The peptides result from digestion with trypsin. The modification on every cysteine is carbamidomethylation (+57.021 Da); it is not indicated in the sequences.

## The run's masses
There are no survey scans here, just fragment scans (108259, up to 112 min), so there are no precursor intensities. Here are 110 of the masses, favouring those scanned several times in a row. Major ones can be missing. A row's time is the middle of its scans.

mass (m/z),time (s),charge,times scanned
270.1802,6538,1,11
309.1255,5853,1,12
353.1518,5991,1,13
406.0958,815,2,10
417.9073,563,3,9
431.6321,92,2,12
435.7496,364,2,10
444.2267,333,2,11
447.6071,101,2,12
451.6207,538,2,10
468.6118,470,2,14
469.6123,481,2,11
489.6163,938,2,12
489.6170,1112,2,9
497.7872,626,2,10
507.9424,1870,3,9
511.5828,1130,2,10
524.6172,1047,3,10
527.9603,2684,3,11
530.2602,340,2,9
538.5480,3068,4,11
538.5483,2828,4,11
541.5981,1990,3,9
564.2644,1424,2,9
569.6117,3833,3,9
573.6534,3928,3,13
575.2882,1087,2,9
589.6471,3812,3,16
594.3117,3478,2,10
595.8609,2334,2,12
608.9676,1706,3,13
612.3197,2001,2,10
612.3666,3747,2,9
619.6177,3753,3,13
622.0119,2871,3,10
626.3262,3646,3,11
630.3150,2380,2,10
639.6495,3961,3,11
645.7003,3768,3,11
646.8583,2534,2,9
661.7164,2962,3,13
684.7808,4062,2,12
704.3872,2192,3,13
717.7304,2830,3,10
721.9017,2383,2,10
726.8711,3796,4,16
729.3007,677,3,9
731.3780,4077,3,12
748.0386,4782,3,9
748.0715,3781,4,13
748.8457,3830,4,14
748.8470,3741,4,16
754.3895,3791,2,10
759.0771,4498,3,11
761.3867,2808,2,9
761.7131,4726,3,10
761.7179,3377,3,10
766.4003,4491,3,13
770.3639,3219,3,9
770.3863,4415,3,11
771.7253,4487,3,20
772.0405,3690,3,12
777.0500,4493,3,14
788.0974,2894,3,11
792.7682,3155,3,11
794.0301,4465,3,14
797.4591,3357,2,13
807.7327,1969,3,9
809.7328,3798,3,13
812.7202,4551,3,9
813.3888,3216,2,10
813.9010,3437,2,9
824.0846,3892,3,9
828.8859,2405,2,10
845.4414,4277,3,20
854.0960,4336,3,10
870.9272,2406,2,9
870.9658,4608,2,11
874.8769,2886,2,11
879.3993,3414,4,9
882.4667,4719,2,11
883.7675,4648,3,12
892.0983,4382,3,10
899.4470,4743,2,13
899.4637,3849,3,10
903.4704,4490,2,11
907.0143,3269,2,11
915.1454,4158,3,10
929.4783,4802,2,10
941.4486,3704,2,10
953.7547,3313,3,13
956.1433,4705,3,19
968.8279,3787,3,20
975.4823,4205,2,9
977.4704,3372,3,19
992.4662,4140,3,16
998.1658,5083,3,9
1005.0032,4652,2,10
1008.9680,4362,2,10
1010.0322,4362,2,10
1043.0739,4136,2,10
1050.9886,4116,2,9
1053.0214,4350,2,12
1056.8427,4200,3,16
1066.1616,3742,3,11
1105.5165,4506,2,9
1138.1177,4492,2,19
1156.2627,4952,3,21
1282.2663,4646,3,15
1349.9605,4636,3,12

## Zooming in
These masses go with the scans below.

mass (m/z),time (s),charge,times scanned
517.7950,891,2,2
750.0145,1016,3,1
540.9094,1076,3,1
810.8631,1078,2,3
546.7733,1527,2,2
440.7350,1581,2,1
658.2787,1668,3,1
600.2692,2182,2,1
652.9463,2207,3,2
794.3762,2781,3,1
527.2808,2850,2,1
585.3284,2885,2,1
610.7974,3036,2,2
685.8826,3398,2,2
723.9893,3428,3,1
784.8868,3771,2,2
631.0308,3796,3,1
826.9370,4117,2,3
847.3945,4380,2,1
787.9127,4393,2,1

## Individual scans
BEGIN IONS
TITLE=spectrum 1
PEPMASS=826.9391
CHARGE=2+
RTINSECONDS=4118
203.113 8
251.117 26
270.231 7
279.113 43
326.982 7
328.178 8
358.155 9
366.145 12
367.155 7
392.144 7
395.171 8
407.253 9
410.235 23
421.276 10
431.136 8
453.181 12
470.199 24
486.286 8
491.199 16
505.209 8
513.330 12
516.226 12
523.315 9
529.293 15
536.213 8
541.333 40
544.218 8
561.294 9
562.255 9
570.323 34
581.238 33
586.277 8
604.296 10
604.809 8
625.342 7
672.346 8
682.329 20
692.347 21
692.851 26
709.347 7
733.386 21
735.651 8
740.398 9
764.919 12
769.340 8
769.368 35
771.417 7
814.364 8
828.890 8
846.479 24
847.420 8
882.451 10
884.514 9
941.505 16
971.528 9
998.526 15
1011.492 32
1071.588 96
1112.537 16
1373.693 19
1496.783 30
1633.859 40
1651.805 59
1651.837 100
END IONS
Ions assigned: 410.24 = b(5)-H2O, 523.32 = b(6)-H2O, 541.33 = b(6), 604.81 = y(11)-NH3(2+), 682.33 = y(6), 692.35 = y(13)(2+), 692.85 = y(13)(2+)+i, 769.37 = y(7), 771.42 = b(8), 882.45 = y(8), 884.51 = b(9), 971.53 = b(10), 1011.49 = y(9), 1112.54 = y(10), 1496.78 = y(14)
Candidate sequences:
- GVLTGLTEISDVTGYK (probable)

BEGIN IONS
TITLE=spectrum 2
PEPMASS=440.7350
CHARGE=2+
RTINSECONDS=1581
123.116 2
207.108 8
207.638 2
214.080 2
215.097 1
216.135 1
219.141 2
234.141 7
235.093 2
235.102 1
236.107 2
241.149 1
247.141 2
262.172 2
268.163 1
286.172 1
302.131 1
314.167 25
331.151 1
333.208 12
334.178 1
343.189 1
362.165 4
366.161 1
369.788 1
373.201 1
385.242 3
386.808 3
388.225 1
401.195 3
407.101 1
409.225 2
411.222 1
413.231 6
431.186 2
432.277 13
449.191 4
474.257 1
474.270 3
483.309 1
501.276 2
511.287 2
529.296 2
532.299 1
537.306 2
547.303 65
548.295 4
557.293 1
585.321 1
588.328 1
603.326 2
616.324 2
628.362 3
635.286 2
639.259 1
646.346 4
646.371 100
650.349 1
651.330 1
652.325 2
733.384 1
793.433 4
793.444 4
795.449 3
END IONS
Ions assigned: 207.11 = a(2), 207.64 = y(4)-H2O(2+), 216.14 = y(2)-H2O, 234.14 = y(2), 235.10 = b(2), 247.14 = internal-FV, 268.16 = internal-VVS-H2O, 286.17 = internal-VVS, 314.17 = internal-VDV, 333.21 = y(3), 334.18 = b(3), 362.17 = internal-FVD, 388.23 = y(7)-H2O(2+), 431.19 = b(4)-H2O, 432.28 = y(4), 449.19 = b(4), 529.30 = y(5)-H2O, 547.30 = y(5), 628.36 = y(6)-H2O, 646.37 = y(6), 793.44 = y(7)
Candidate sequences:
- SFVDVVSK (secure)

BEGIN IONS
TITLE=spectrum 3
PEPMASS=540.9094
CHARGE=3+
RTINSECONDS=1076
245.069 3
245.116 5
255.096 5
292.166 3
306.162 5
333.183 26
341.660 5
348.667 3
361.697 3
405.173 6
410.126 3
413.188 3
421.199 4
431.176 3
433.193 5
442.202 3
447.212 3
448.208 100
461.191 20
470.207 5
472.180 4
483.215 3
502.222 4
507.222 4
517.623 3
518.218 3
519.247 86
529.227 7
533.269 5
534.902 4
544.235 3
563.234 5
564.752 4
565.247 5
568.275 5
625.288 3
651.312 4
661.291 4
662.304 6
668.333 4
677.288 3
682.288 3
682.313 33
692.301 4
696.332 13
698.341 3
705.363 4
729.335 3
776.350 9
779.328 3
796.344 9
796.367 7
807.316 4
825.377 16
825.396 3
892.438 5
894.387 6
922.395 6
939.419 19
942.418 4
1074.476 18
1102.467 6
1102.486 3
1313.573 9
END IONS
Ions assigned: 292.17 = b(2), 333.18 = y(3), 341.66 = y(6)(2+), 348.67 = b(6)(2+), 405.17 = internal-EFGA, 413.19 = b(7)(2+), 448.21 = y(4), 470.21 = b(8)(2+), 502.22 = y(5)-NH3, 518.22 = y(10)-H2O(2+), 519.25 = y(5), 534.90 = precursor-H2O(3+), 568.28 = b(4), 625.29 = b(5), 668.33 = a(6), 682.31 = y(6), 696.33 = b(6), 729.34 = y(13)(2+), 779.33 = y(7)-NH3, 796.37 = y(7), 825.38 = b(7), 922.40 = b(8)-NH3, 939.42 = b(8), 1102.49 = b(9)
Candidate sequences:
- YKEFGAENYADASR (secure)

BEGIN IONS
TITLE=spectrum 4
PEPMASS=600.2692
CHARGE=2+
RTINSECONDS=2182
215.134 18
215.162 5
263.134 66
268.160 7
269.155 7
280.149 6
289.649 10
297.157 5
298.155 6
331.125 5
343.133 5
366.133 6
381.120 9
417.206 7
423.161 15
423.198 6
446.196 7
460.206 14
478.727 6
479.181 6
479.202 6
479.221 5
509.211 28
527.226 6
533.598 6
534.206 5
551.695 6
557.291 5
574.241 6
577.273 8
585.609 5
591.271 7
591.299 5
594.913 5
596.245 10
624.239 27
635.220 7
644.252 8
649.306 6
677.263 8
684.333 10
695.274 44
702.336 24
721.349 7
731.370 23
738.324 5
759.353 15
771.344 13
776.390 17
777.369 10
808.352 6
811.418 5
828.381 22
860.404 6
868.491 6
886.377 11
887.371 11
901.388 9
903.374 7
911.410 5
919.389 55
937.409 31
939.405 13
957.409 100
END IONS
Ions assigned: 215.13 = a(2), 263.13 = y(2), 381.12 = internal-YGC, 423.16 = y(3), 460.21 = b(8)-H2O(2+), 479.20 = y(8)(2+), 509.21 = b(9)-NH3(2+), 527.23 = y(9)-NH3(2+), 557.29 = b(5), 591.27 = precursor-H2O(2+), 702.34 = b(6)-H2O, 759.35 = b(7)-H2O, 771.34 = y(6), 777.37 = b(7), 886.38 = y(7), 919.39 = b(8)-H2O, 937.41 = b(8), 939.41 = y(8)-H2O, 957.41 = y(8)
Candidate sequences:
- ELADKYGCPF (secure)

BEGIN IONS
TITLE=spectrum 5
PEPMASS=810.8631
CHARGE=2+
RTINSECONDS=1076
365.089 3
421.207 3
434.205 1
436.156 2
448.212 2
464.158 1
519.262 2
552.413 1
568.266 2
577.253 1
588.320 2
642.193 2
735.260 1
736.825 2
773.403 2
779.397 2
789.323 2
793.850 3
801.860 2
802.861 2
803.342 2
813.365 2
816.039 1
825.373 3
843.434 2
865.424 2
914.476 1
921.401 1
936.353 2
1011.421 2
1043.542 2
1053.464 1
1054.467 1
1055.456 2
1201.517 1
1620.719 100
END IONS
The same neutral mass as scan 3, in a different charge state and at about the same time. The peaks in common include that scan's b(4), b(7) and y(4).
Ions assigned: 421.21 = b(3), 448.21 = y(4), 519.26 = y(5), 568.27 = b(4), 801.86 = precursor-H2O(2+), 825.37 = b(7), 921.40 = b(8)-H2O, 1053.46 = y(10), 1054.47 = y(10)+i, 1620.72 = precursor
Candidate sequences:
- YKEFGAENYADASR (probable)

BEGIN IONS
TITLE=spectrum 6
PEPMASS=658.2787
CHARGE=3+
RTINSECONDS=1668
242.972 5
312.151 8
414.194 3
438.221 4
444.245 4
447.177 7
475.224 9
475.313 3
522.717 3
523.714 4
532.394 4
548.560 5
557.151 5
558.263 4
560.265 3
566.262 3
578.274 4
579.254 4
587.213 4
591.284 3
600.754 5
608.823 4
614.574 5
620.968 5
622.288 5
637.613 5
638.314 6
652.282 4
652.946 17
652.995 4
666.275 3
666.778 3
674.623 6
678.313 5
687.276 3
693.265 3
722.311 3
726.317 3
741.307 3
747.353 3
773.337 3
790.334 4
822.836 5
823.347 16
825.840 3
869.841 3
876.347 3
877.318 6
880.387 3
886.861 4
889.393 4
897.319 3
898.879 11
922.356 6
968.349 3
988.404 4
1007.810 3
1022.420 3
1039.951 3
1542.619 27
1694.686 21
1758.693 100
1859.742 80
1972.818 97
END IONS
Ions assigned: 312.15 = b(3)-H2O, 522.72 = y(9)(2+), 548.56 = y(14)(3+), 558.26 = y(5)-H2O, 560.27 = b(5)-H2O, 578.27 = b(5), 652.28 = precursor-H2O(3+), 1542.62 = y(13), 1694.69 = y(15)-CH4SO, 1758.69 = y(15), 1859.74 = y(16), 1972.82 = precursor
Candidate sequences:
- LTDTFM[Oxidation]GFHCGNTPACK (probable)

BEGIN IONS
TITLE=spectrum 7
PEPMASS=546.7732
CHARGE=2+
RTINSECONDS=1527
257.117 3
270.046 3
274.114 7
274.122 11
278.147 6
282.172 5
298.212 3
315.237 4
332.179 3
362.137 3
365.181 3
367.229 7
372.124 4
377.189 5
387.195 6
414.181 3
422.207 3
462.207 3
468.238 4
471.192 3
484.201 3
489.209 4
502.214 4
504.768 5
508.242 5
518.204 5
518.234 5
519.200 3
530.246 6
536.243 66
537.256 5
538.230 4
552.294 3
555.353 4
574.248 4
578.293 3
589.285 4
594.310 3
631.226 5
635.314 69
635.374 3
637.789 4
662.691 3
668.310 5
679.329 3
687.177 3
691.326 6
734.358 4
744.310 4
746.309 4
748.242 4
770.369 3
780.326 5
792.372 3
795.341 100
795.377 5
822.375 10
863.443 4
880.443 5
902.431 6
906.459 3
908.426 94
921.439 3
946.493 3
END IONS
Ions assigned: 274.12 = internal-IC, 278.15 = y(2), 298.21 = b(3), 365.18 = y(3), 422.21 = y(4), 462.21 = y(5)-NH3, 518.23 = y(6)-H2O, 536.24 = y(6), 635.31 = y(7), 795.34 = y(8), 908.43 = y(9)
Candidate sequences:
- AIICVGGGSMK (secure)

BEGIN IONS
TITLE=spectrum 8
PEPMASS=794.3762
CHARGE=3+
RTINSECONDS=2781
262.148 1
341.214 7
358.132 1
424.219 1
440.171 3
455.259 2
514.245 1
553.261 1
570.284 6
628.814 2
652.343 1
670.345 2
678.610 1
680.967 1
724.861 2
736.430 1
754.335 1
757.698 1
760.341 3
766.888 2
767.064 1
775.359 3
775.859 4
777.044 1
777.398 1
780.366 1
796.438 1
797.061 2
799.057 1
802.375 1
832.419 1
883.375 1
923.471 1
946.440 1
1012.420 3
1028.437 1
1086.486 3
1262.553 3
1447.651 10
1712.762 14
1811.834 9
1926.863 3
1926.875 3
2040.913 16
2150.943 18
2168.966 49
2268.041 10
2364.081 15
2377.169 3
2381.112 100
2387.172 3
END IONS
Ions assigned: 262.15 = y(2), 341.21 = b(3), 358.13 = internal-QND, 455.26 = b(4), 553.26 = b(5)-NH3, 570.28 = b(5), 628.81 = b(11)(2+), 754.34 = y(6), 775.36 = y(13)(2+), 775.86 = y(13)(2+)+i, 832.42 = b(7), 883.38 = y(7), 1012.42 = y(8), 1262.55 = y(10), 1712.76 = y(14), 1811.83 = y(15), 1926.88 = y(16), 2040.91 = y(17), 2150.94 = y(18)-H2O, 2168.97 = y(18), 2268.04 = y(19), 2381.11 = precursor
Candidate sequences:
- LVQNDVYTSVHIEEYEAESR (secure)

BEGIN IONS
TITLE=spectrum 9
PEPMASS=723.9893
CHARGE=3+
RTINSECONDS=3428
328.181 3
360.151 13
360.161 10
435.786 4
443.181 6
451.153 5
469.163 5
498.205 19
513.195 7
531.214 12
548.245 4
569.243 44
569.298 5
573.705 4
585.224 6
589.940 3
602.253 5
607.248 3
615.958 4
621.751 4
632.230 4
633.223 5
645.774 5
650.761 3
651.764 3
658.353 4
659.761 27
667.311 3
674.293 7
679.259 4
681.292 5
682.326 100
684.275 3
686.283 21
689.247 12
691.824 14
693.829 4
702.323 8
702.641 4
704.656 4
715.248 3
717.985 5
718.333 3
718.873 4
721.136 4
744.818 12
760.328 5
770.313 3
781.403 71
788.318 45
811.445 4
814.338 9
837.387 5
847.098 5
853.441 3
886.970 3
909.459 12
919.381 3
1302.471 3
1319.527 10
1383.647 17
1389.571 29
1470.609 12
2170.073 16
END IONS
Ions assigned: 360.15 = internal-PFD, 443.18 = b(8)(2+), 451.15 = b(4)-H2O, 469.16 = b(4), 498.21 = y(3), 531.21 = internal-PFDNG, 569.24 = y(4), 602.25 = internal-PFDNGA, 632.23 = b(5), 650.76 = b(12)-H2O(2+), 659.76 = b(12)(2+), 682.33 = y(5), 686.28 = b(13)-H2O(2+), 689.25 = b(6), 691.82 = y(12)(2+), 717.99 = precursor-H2O(3+), 744.82 = b(14)(2+), 770.31 = b(7)-H2O, 781.40 = y(6), 788.32 = b(7), 909.46 = y(8), 1389.57 = b(13), 1470.61 = b(14)-H2O
Candidate sequences:
- DDTHYGVPFDNGAVIACYR (secure)

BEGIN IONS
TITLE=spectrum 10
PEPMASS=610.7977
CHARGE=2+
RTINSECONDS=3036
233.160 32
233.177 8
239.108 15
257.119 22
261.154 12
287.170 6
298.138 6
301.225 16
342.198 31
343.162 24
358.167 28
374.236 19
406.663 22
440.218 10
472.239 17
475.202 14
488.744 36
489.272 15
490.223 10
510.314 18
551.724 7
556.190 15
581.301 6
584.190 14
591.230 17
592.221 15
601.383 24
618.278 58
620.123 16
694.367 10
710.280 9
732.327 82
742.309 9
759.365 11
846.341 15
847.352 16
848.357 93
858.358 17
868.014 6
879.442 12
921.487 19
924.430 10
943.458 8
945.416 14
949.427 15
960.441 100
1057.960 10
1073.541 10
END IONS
Ions assigned: 233.16 = a(2), 239.11 = y(2)-H2O, 257.12 = y(2), 261.15 = b(2), 342.20 = internal-LLD, 358.17 = y(3), 374.24 = b(3), 489.27 = b(4), 618.28 = y(5), 732.33 = y(6), 847.35 = y(7), 960.44 = y(8), 1073.54 = y(9)
Candidate sequences:
- FLLDNPYTHT (secure)

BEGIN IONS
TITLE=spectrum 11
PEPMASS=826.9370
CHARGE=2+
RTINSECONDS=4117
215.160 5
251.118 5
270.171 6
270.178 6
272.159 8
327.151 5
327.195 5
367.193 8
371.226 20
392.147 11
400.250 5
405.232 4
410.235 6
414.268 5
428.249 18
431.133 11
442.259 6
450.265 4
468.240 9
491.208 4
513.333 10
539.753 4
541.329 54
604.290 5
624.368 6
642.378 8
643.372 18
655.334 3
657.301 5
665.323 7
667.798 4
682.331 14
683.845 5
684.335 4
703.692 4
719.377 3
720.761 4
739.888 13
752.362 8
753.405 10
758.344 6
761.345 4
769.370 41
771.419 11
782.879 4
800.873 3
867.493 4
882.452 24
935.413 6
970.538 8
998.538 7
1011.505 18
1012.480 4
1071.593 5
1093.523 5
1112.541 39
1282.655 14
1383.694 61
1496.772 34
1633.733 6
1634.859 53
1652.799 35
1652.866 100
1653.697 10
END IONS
The same precursor as scan 1 and at about the same time. Shared peaks include that scan's b(6), b(8), y(6), y(7), y(8), y(9), y(10) and y(14).
Ions assigned: 270.18 = b(3), 272.16 = internal-LTG, 367.19 = y(3), 371.23 = b(4), 400.25 = a(5), 410.24 = b(5)-H2O, 428.25 = b(5), 468.24 = y(4), 513.33 = a(6), 541.33 = b(6), 624.37 = b(7)-H2O, 642.38 = b(7), 665.32 = y(6)-NH3, 682.33 = y(6), 683.85 = y(13)-NH3(2+), 739.89 = y(14)-H2O(2+), 753.41 = b(8)-H2O, 769.37 = y(7), 771.42 = b(8), 882.45 = y(8), 1011.51 = y(9), 1112.54 = y(10), 1282.66 = y(12), 1383.69 = y(13), 1496.77 = y(14), 1652.87 = precursor
Candidate sequences:
- GVLTGLTEISDVTGYK (secure)

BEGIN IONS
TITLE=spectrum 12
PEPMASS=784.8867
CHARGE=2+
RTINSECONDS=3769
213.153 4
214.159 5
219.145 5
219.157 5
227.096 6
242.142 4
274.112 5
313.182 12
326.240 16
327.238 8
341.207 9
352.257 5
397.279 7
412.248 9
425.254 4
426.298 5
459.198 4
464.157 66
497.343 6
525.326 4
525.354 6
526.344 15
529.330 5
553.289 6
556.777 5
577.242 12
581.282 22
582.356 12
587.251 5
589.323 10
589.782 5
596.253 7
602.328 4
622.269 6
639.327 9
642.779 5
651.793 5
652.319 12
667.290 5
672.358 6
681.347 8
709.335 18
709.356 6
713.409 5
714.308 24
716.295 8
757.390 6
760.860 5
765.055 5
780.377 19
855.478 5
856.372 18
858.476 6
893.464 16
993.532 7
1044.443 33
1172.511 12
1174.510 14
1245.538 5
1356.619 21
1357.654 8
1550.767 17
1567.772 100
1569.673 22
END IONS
Ions assigned: 326.24 = b(3), 397.28 = b(4), 464.16 = y(4), 577.24 = y(5), 582.36 = b(7), 622.27 = y(13)(2+), 713.41 = b(8), 714.31 = y(6), 855.48 = b(10), 856.37 = y(8), 1044.44 = y(10), 1172.51 = y(12), 1356.62 = y(14)
Candidate sequences:
- VIIAGAGMAAHLPGMC (secure)

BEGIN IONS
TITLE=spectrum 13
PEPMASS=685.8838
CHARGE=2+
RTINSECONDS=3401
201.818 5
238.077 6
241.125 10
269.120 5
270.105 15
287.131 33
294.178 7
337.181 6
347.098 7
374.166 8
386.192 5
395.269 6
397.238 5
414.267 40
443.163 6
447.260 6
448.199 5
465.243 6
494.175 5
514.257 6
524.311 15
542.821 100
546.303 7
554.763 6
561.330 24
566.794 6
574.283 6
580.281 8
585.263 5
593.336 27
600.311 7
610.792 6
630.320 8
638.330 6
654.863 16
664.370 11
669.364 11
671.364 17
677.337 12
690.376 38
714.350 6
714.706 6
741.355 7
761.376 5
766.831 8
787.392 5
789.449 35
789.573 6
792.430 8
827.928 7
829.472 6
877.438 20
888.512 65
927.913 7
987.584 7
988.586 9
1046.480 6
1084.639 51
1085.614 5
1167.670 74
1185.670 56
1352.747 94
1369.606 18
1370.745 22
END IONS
Ions assigned: 269.12 = b(3)-H2O, 270.11 = b(3)-NH3, 287.13 = b(3), 337.18 = y(6)-NH3(2+), 374.17 = internal-EFP, 397.24 = y(4)-NH3, 414.27 = y(4), 465.24 = b(5)-H2O, 542.82 = y(10)(2+), 561.33 = y(5), 593.34 = y(11)(2+), 664.37 = b(7)-NH3, 690.38 = y(6), 789.45 = y(7), 792.43 = b(8)-H2O, 888.51 = y(8), 987.58 = y(9), 988.59 = y(9)+i, 1084.64 = y(10), 1167.67 = y(11)-H2O, 1185.67 = y(11)
Candidate sequences:
- GQTPVVVEFPIGK (secure)

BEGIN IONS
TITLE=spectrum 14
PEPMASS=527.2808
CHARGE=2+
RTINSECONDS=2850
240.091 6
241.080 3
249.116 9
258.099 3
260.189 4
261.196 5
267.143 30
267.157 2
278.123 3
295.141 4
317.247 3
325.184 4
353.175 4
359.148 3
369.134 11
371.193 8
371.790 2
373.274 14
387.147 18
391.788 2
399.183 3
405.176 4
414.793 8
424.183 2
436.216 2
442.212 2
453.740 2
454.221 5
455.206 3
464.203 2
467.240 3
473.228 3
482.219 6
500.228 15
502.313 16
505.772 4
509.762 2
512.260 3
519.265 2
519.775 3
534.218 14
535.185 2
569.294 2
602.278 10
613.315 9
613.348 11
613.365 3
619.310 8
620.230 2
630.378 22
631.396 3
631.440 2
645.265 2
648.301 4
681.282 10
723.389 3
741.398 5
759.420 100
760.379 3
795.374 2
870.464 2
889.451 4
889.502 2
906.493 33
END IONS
Ions assigned: 267.14 = a(2), 295.14 = b(2), 373.27 = y(3), 387.15 = internal-EQE, 405.18 = internal-FEQ, 424.18 = b(3), 453.74 = y(7)(2+), 500.23 = internal-EQEL, 502.31 = y(4), 534.22 = internal-FEQE, 613.35 = y(5)-NH3, 630.38 = y(5), 681.28 = b(5), 741.40 = y(6)-H2O, 759.42 = y(6), 889.45 = b(7)-H2O, 906.49 = y(7)
Candidate sequences:
- FFEQELLK (secure)

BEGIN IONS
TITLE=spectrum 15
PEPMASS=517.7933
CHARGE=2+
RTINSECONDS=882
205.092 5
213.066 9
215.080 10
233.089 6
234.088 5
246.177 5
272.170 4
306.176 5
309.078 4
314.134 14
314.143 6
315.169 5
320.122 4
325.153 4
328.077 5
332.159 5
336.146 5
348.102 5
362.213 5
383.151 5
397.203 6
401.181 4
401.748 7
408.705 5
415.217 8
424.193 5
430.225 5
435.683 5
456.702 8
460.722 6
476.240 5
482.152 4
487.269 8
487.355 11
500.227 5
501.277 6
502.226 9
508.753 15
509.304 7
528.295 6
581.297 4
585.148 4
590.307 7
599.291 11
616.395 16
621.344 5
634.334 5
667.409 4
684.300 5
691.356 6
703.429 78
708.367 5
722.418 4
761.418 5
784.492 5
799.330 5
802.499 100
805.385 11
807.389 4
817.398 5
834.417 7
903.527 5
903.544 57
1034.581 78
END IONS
Ions assigned: 215.08 = b(2)-H2O, 233.09 = b(2), 332.16 = b(3), 401.18 = b(4)-H2O, 401.75 = y(7)(2+), 415.22 = internal-VSEV, 487.36 = y(4), 616.40 = y(5), 703.43 = y(6), 784.49 = y(7)-H2O, 802.50 = y(7), 903.54 = y(8), 1034.58 = precursor
Candidate sequences:
- MTVSEVIKK (secure)

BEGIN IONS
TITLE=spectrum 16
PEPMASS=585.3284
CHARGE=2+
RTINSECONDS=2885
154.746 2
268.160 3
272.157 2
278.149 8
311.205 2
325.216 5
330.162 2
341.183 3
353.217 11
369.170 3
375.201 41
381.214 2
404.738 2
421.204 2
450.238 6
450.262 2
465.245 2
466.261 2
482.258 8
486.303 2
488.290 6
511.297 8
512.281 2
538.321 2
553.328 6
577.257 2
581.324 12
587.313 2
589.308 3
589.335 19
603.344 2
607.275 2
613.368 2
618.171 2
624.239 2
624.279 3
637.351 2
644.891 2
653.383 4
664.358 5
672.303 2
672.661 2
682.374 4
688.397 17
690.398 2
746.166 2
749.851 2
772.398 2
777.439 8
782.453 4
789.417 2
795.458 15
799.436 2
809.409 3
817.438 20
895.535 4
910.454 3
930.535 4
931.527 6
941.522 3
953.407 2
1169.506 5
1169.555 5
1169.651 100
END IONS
Ions assigned: 278.15 = y(2), 325.22 = a(3), 330.16 = internal-EVT, 353.22 = b(3), 375.20 = y(3), 482.26 = b(4), 488.29 = y(4), 512.28 = b(9)(2+), 553.33 = a(5), 581.32 = b(5), 589.34 = y(5), 664.36 = b(6)-H2O, 682.37 = b(6), 688.40 = y(6), 777.44 = b(7)-H2O, 795.46 = b(7), 799.44 = y(7)-H2O, 817.44 = y(7), 930.54 = y(8), 1169.65 = precursor
Candidate sequences:
- [Gln->pyro-Glu]-QKIEVTIPMK (secure)

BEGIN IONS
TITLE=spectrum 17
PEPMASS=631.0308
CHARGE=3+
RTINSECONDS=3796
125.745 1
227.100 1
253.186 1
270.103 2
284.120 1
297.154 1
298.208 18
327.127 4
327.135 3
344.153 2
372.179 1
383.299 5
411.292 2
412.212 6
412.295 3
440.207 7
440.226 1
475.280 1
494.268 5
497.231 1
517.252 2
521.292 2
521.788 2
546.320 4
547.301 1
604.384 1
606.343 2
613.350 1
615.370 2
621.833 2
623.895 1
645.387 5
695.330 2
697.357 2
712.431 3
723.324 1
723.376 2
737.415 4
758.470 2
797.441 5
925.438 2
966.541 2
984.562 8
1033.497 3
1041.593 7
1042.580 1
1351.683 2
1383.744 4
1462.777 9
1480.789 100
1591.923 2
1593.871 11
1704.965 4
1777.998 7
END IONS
Ions assigned: 227.10 = internal-PE, 284.12 = internal-GPE, 298.21 = b(3), 327.13 = internal-PGDG, 383.30 = a(4), 411.29 = b(4), 440.21 = internal-PGDGI, 475.28 = y(4), 497.23 = internal-PGDGIG, 521.29 = y(10)(2+), 546.32 = y(5), 606.34 = y(12)(2+), 645.39 = y(6), 737.42 = b(8), 758.47 = y(7), 797.44 = y(16)(2+), 966.54 = y(9)-H2O, 984.56 = y(9), 1041.59 = y(10), 1383.74 = y(14), 1462.78 = y(15)-H2O, 1480.79 = y(15), 1593.87 = y(16), 1778.00 = y(18)
Candidate sequences:
- IALIPGDGIGPEIVAEAKK (secure)

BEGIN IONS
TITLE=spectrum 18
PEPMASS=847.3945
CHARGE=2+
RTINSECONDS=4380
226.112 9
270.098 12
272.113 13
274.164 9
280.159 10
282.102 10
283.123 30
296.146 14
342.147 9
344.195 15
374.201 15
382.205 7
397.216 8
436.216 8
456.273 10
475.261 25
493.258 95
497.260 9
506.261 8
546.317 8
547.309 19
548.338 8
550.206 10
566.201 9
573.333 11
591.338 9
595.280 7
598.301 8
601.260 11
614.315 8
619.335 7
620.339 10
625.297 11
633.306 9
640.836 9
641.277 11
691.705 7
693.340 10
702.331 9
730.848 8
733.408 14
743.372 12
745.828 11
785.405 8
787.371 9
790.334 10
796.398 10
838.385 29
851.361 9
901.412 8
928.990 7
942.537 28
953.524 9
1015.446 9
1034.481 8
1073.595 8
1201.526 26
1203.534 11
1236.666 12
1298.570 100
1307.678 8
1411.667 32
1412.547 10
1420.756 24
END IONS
Ions assigned: nothing assigned
Candidate sequences: no peptide assigned

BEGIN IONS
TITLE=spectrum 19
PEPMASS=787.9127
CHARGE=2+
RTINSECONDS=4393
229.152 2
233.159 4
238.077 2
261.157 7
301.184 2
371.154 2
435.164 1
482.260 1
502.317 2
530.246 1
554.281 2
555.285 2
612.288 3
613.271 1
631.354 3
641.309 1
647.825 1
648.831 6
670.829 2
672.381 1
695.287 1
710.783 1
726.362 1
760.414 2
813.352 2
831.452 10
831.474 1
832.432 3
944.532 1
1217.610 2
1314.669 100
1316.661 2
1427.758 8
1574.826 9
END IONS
Ions assigned: 233.16 = a(2), 261.16 = b(2), 371.15 = internal-PDGT, 502.32 = y(4), 631.35 = y(5), 648.83 = y(12)-H2O(2+), 760.41 = y(6), 831.45 = y(7), 944.53 = y(8), 1217.61 = y(11), 1314.67 = y(12), 1427.76 = y(13), 1574.83 = precursor
Candidate sequences:
- FLPDGTIAEEILEK (secure)

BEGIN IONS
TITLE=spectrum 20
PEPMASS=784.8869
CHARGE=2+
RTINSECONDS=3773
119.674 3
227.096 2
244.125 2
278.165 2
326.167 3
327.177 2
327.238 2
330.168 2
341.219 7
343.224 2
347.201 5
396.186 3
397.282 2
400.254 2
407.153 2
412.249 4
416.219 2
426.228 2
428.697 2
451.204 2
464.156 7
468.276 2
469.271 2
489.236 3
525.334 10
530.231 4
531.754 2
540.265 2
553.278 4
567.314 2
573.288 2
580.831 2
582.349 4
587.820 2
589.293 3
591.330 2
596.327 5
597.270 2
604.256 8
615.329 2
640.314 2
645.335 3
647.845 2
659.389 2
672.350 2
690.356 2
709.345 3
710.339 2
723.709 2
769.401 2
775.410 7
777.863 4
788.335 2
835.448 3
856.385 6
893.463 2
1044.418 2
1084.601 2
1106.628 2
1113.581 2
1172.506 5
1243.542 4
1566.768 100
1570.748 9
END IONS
Same precursor as scan 12 and at about the same time. Shared peaks include that scan's b(4), b(7), y(4), y(8) and y(12).
Ions assigned: 397.28 = b(4), 428.70 = y(8)(2+), 464.16 = y(4), 525.33 = b(6), 582.35 = b(7), 856.39 = y(8), 1172.51 = y(12), 1243.54 = y(13)
Candidate sequences:
- VIIAGAGMAAHLPGMC (uncertain)

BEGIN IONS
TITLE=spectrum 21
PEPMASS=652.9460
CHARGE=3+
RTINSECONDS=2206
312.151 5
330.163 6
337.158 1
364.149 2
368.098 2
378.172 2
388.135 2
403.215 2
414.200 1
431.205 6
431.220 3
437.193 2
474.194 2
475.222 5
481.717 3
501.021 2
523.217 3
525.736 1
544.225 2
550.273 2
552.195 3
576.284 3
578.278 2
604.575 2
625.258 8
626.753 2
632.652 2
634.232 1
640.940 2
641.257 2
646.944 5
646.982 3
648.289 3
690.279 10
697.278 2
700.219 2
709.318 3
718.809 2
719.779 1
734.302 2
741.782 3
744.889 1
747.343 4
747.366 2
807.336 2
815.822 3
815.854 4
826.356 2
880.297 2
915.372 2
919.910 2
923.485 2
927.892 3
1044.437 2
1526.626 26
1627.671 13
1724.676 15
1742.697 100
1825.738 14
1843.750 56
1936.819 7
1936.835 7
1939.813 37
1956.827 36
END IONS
Relative to scan 6, this peptide measures about 16.00 Da lighter. Shared peaks include that scan's b(5). Moved by the same mass: that scan's y(13) to 1526.63, y(15) to 1742.70, y(16) to 1843.75.
Ions assigned: 312.15 = b(3)-H2O, 330.16 = b(3), 364.15 = internal-DTF, 525.74 = b(9)(2+), 576.28 = y(5), 578.28 = b(5), 625.26 = b(11)-H2O(2+), 646.94 = precursor-H2O(3+), 690.28 = y(12)(2+), 709.32 = b(6), 747.34 = y(7), 1044.44 = y(9), 1526.63 = y(13), 1627.67 = y(14), 1724.68 = y(15)-H2O, 1742.70 = y(15), 1825.74 = y(16)-H2O, 1843.75 = y(16), 1956.83 = precursor
Candidate sequences:
- LTDTFMGFHCGNTPACK (secure)

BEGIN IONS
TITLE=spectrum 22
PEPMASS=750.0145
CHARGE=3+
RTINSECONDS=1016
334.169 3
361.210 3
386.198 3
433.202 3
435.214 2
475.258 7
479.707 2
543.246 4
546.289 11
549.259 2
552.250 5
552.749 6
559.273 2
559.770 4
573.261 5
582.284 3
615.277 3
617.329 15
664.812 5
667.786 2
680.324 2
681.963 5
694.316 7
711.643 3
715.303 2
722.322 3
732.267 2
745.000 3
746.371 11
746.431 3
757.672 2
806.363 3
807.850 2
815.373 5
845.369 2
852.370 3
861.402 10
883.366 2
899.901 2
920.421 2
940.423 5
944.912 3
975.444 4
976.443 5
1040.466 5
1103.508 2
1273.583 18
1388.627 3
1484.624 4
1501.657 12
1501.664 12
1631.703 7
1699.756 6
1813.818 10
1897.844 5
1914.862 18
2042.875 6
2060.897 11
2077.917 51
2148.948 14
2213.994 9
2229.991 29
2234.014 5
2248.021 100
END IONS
Ions assigned: 334.17 = b(3), 361.21 = y(3), 435.21 = b(4), 475.26 = y(4), 479.71 = y(9)-NH3(2+), 543.25 = y(10)-H2O(2+), 546.29 = y(5), 549.26 = b(5), 552.25 = y(10)(2+), 552.75 = y(10)(2+)+i, 573.26 = b(10)(2+), 617.33 = y(6), 664.81 = y(12)(2+), 694.32 = b(12)(2+), 746.37 = y(7), 806.36 = y(14)-NH3(2+), 807.85 = b(14)-NH3(2+), 861.40 = y(8), 920.42 = b(8), 975.44 = y(9), 1103.51 = y(10), 1273.58 = b(11), 1484.62 = b(13)-H2O, 1631.70 = b(14), 1699.76 = y(15), 1813.82 = y(16), 1897.84 = y(17)-NH3, 1914.86 = y(17), 2060.90 = y(18)-NH3, 2077.92 = y(18), 2148.95 = y(19), 2248.02 = precursor
Candidate sequences:
- VAYTNAHYPQQNDEAANVSR (secure)

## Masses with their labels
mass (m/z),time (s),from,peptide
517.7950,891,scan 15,MTVSEVIKK
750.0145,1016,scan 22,VAYTNAHYPQQNDEAANVSR
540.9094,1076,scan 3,YKEFGAENYADASR
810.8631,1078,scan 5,YKEFGAENYADASR
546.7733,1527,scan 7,AIICVGGGSMK
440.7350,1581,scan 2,SFVDVVSK
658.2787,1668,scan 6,LTDTFM[Oxidation]GFHCGNTPACK
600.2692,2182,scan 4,ELADKYGCPF
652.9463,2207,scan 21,LTDTFMGFHCGNTPACK
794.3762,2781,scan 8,LVQNDVYTSVHIEEYEAESR
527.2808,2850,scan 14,FFEQELLK
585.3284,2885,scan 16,[Gln->pyro-Glu]-QKIEVTIPMK
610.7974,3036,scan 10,FLLDNPYTHT
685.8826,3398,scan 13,GQTPVVVEFPIGK
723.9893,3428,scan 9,DDTHYGVPFDNGAVIACYR
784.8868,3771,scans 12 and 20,VIIAGAGMAAHLPGMC
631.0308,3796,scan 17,IALIPGDGIGPEIVAEAKK
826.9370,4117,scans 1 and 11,GVLTGLTEISDVTGYK
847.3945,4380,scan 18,unknown
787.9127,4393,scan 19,FLPDGTIAEEILEK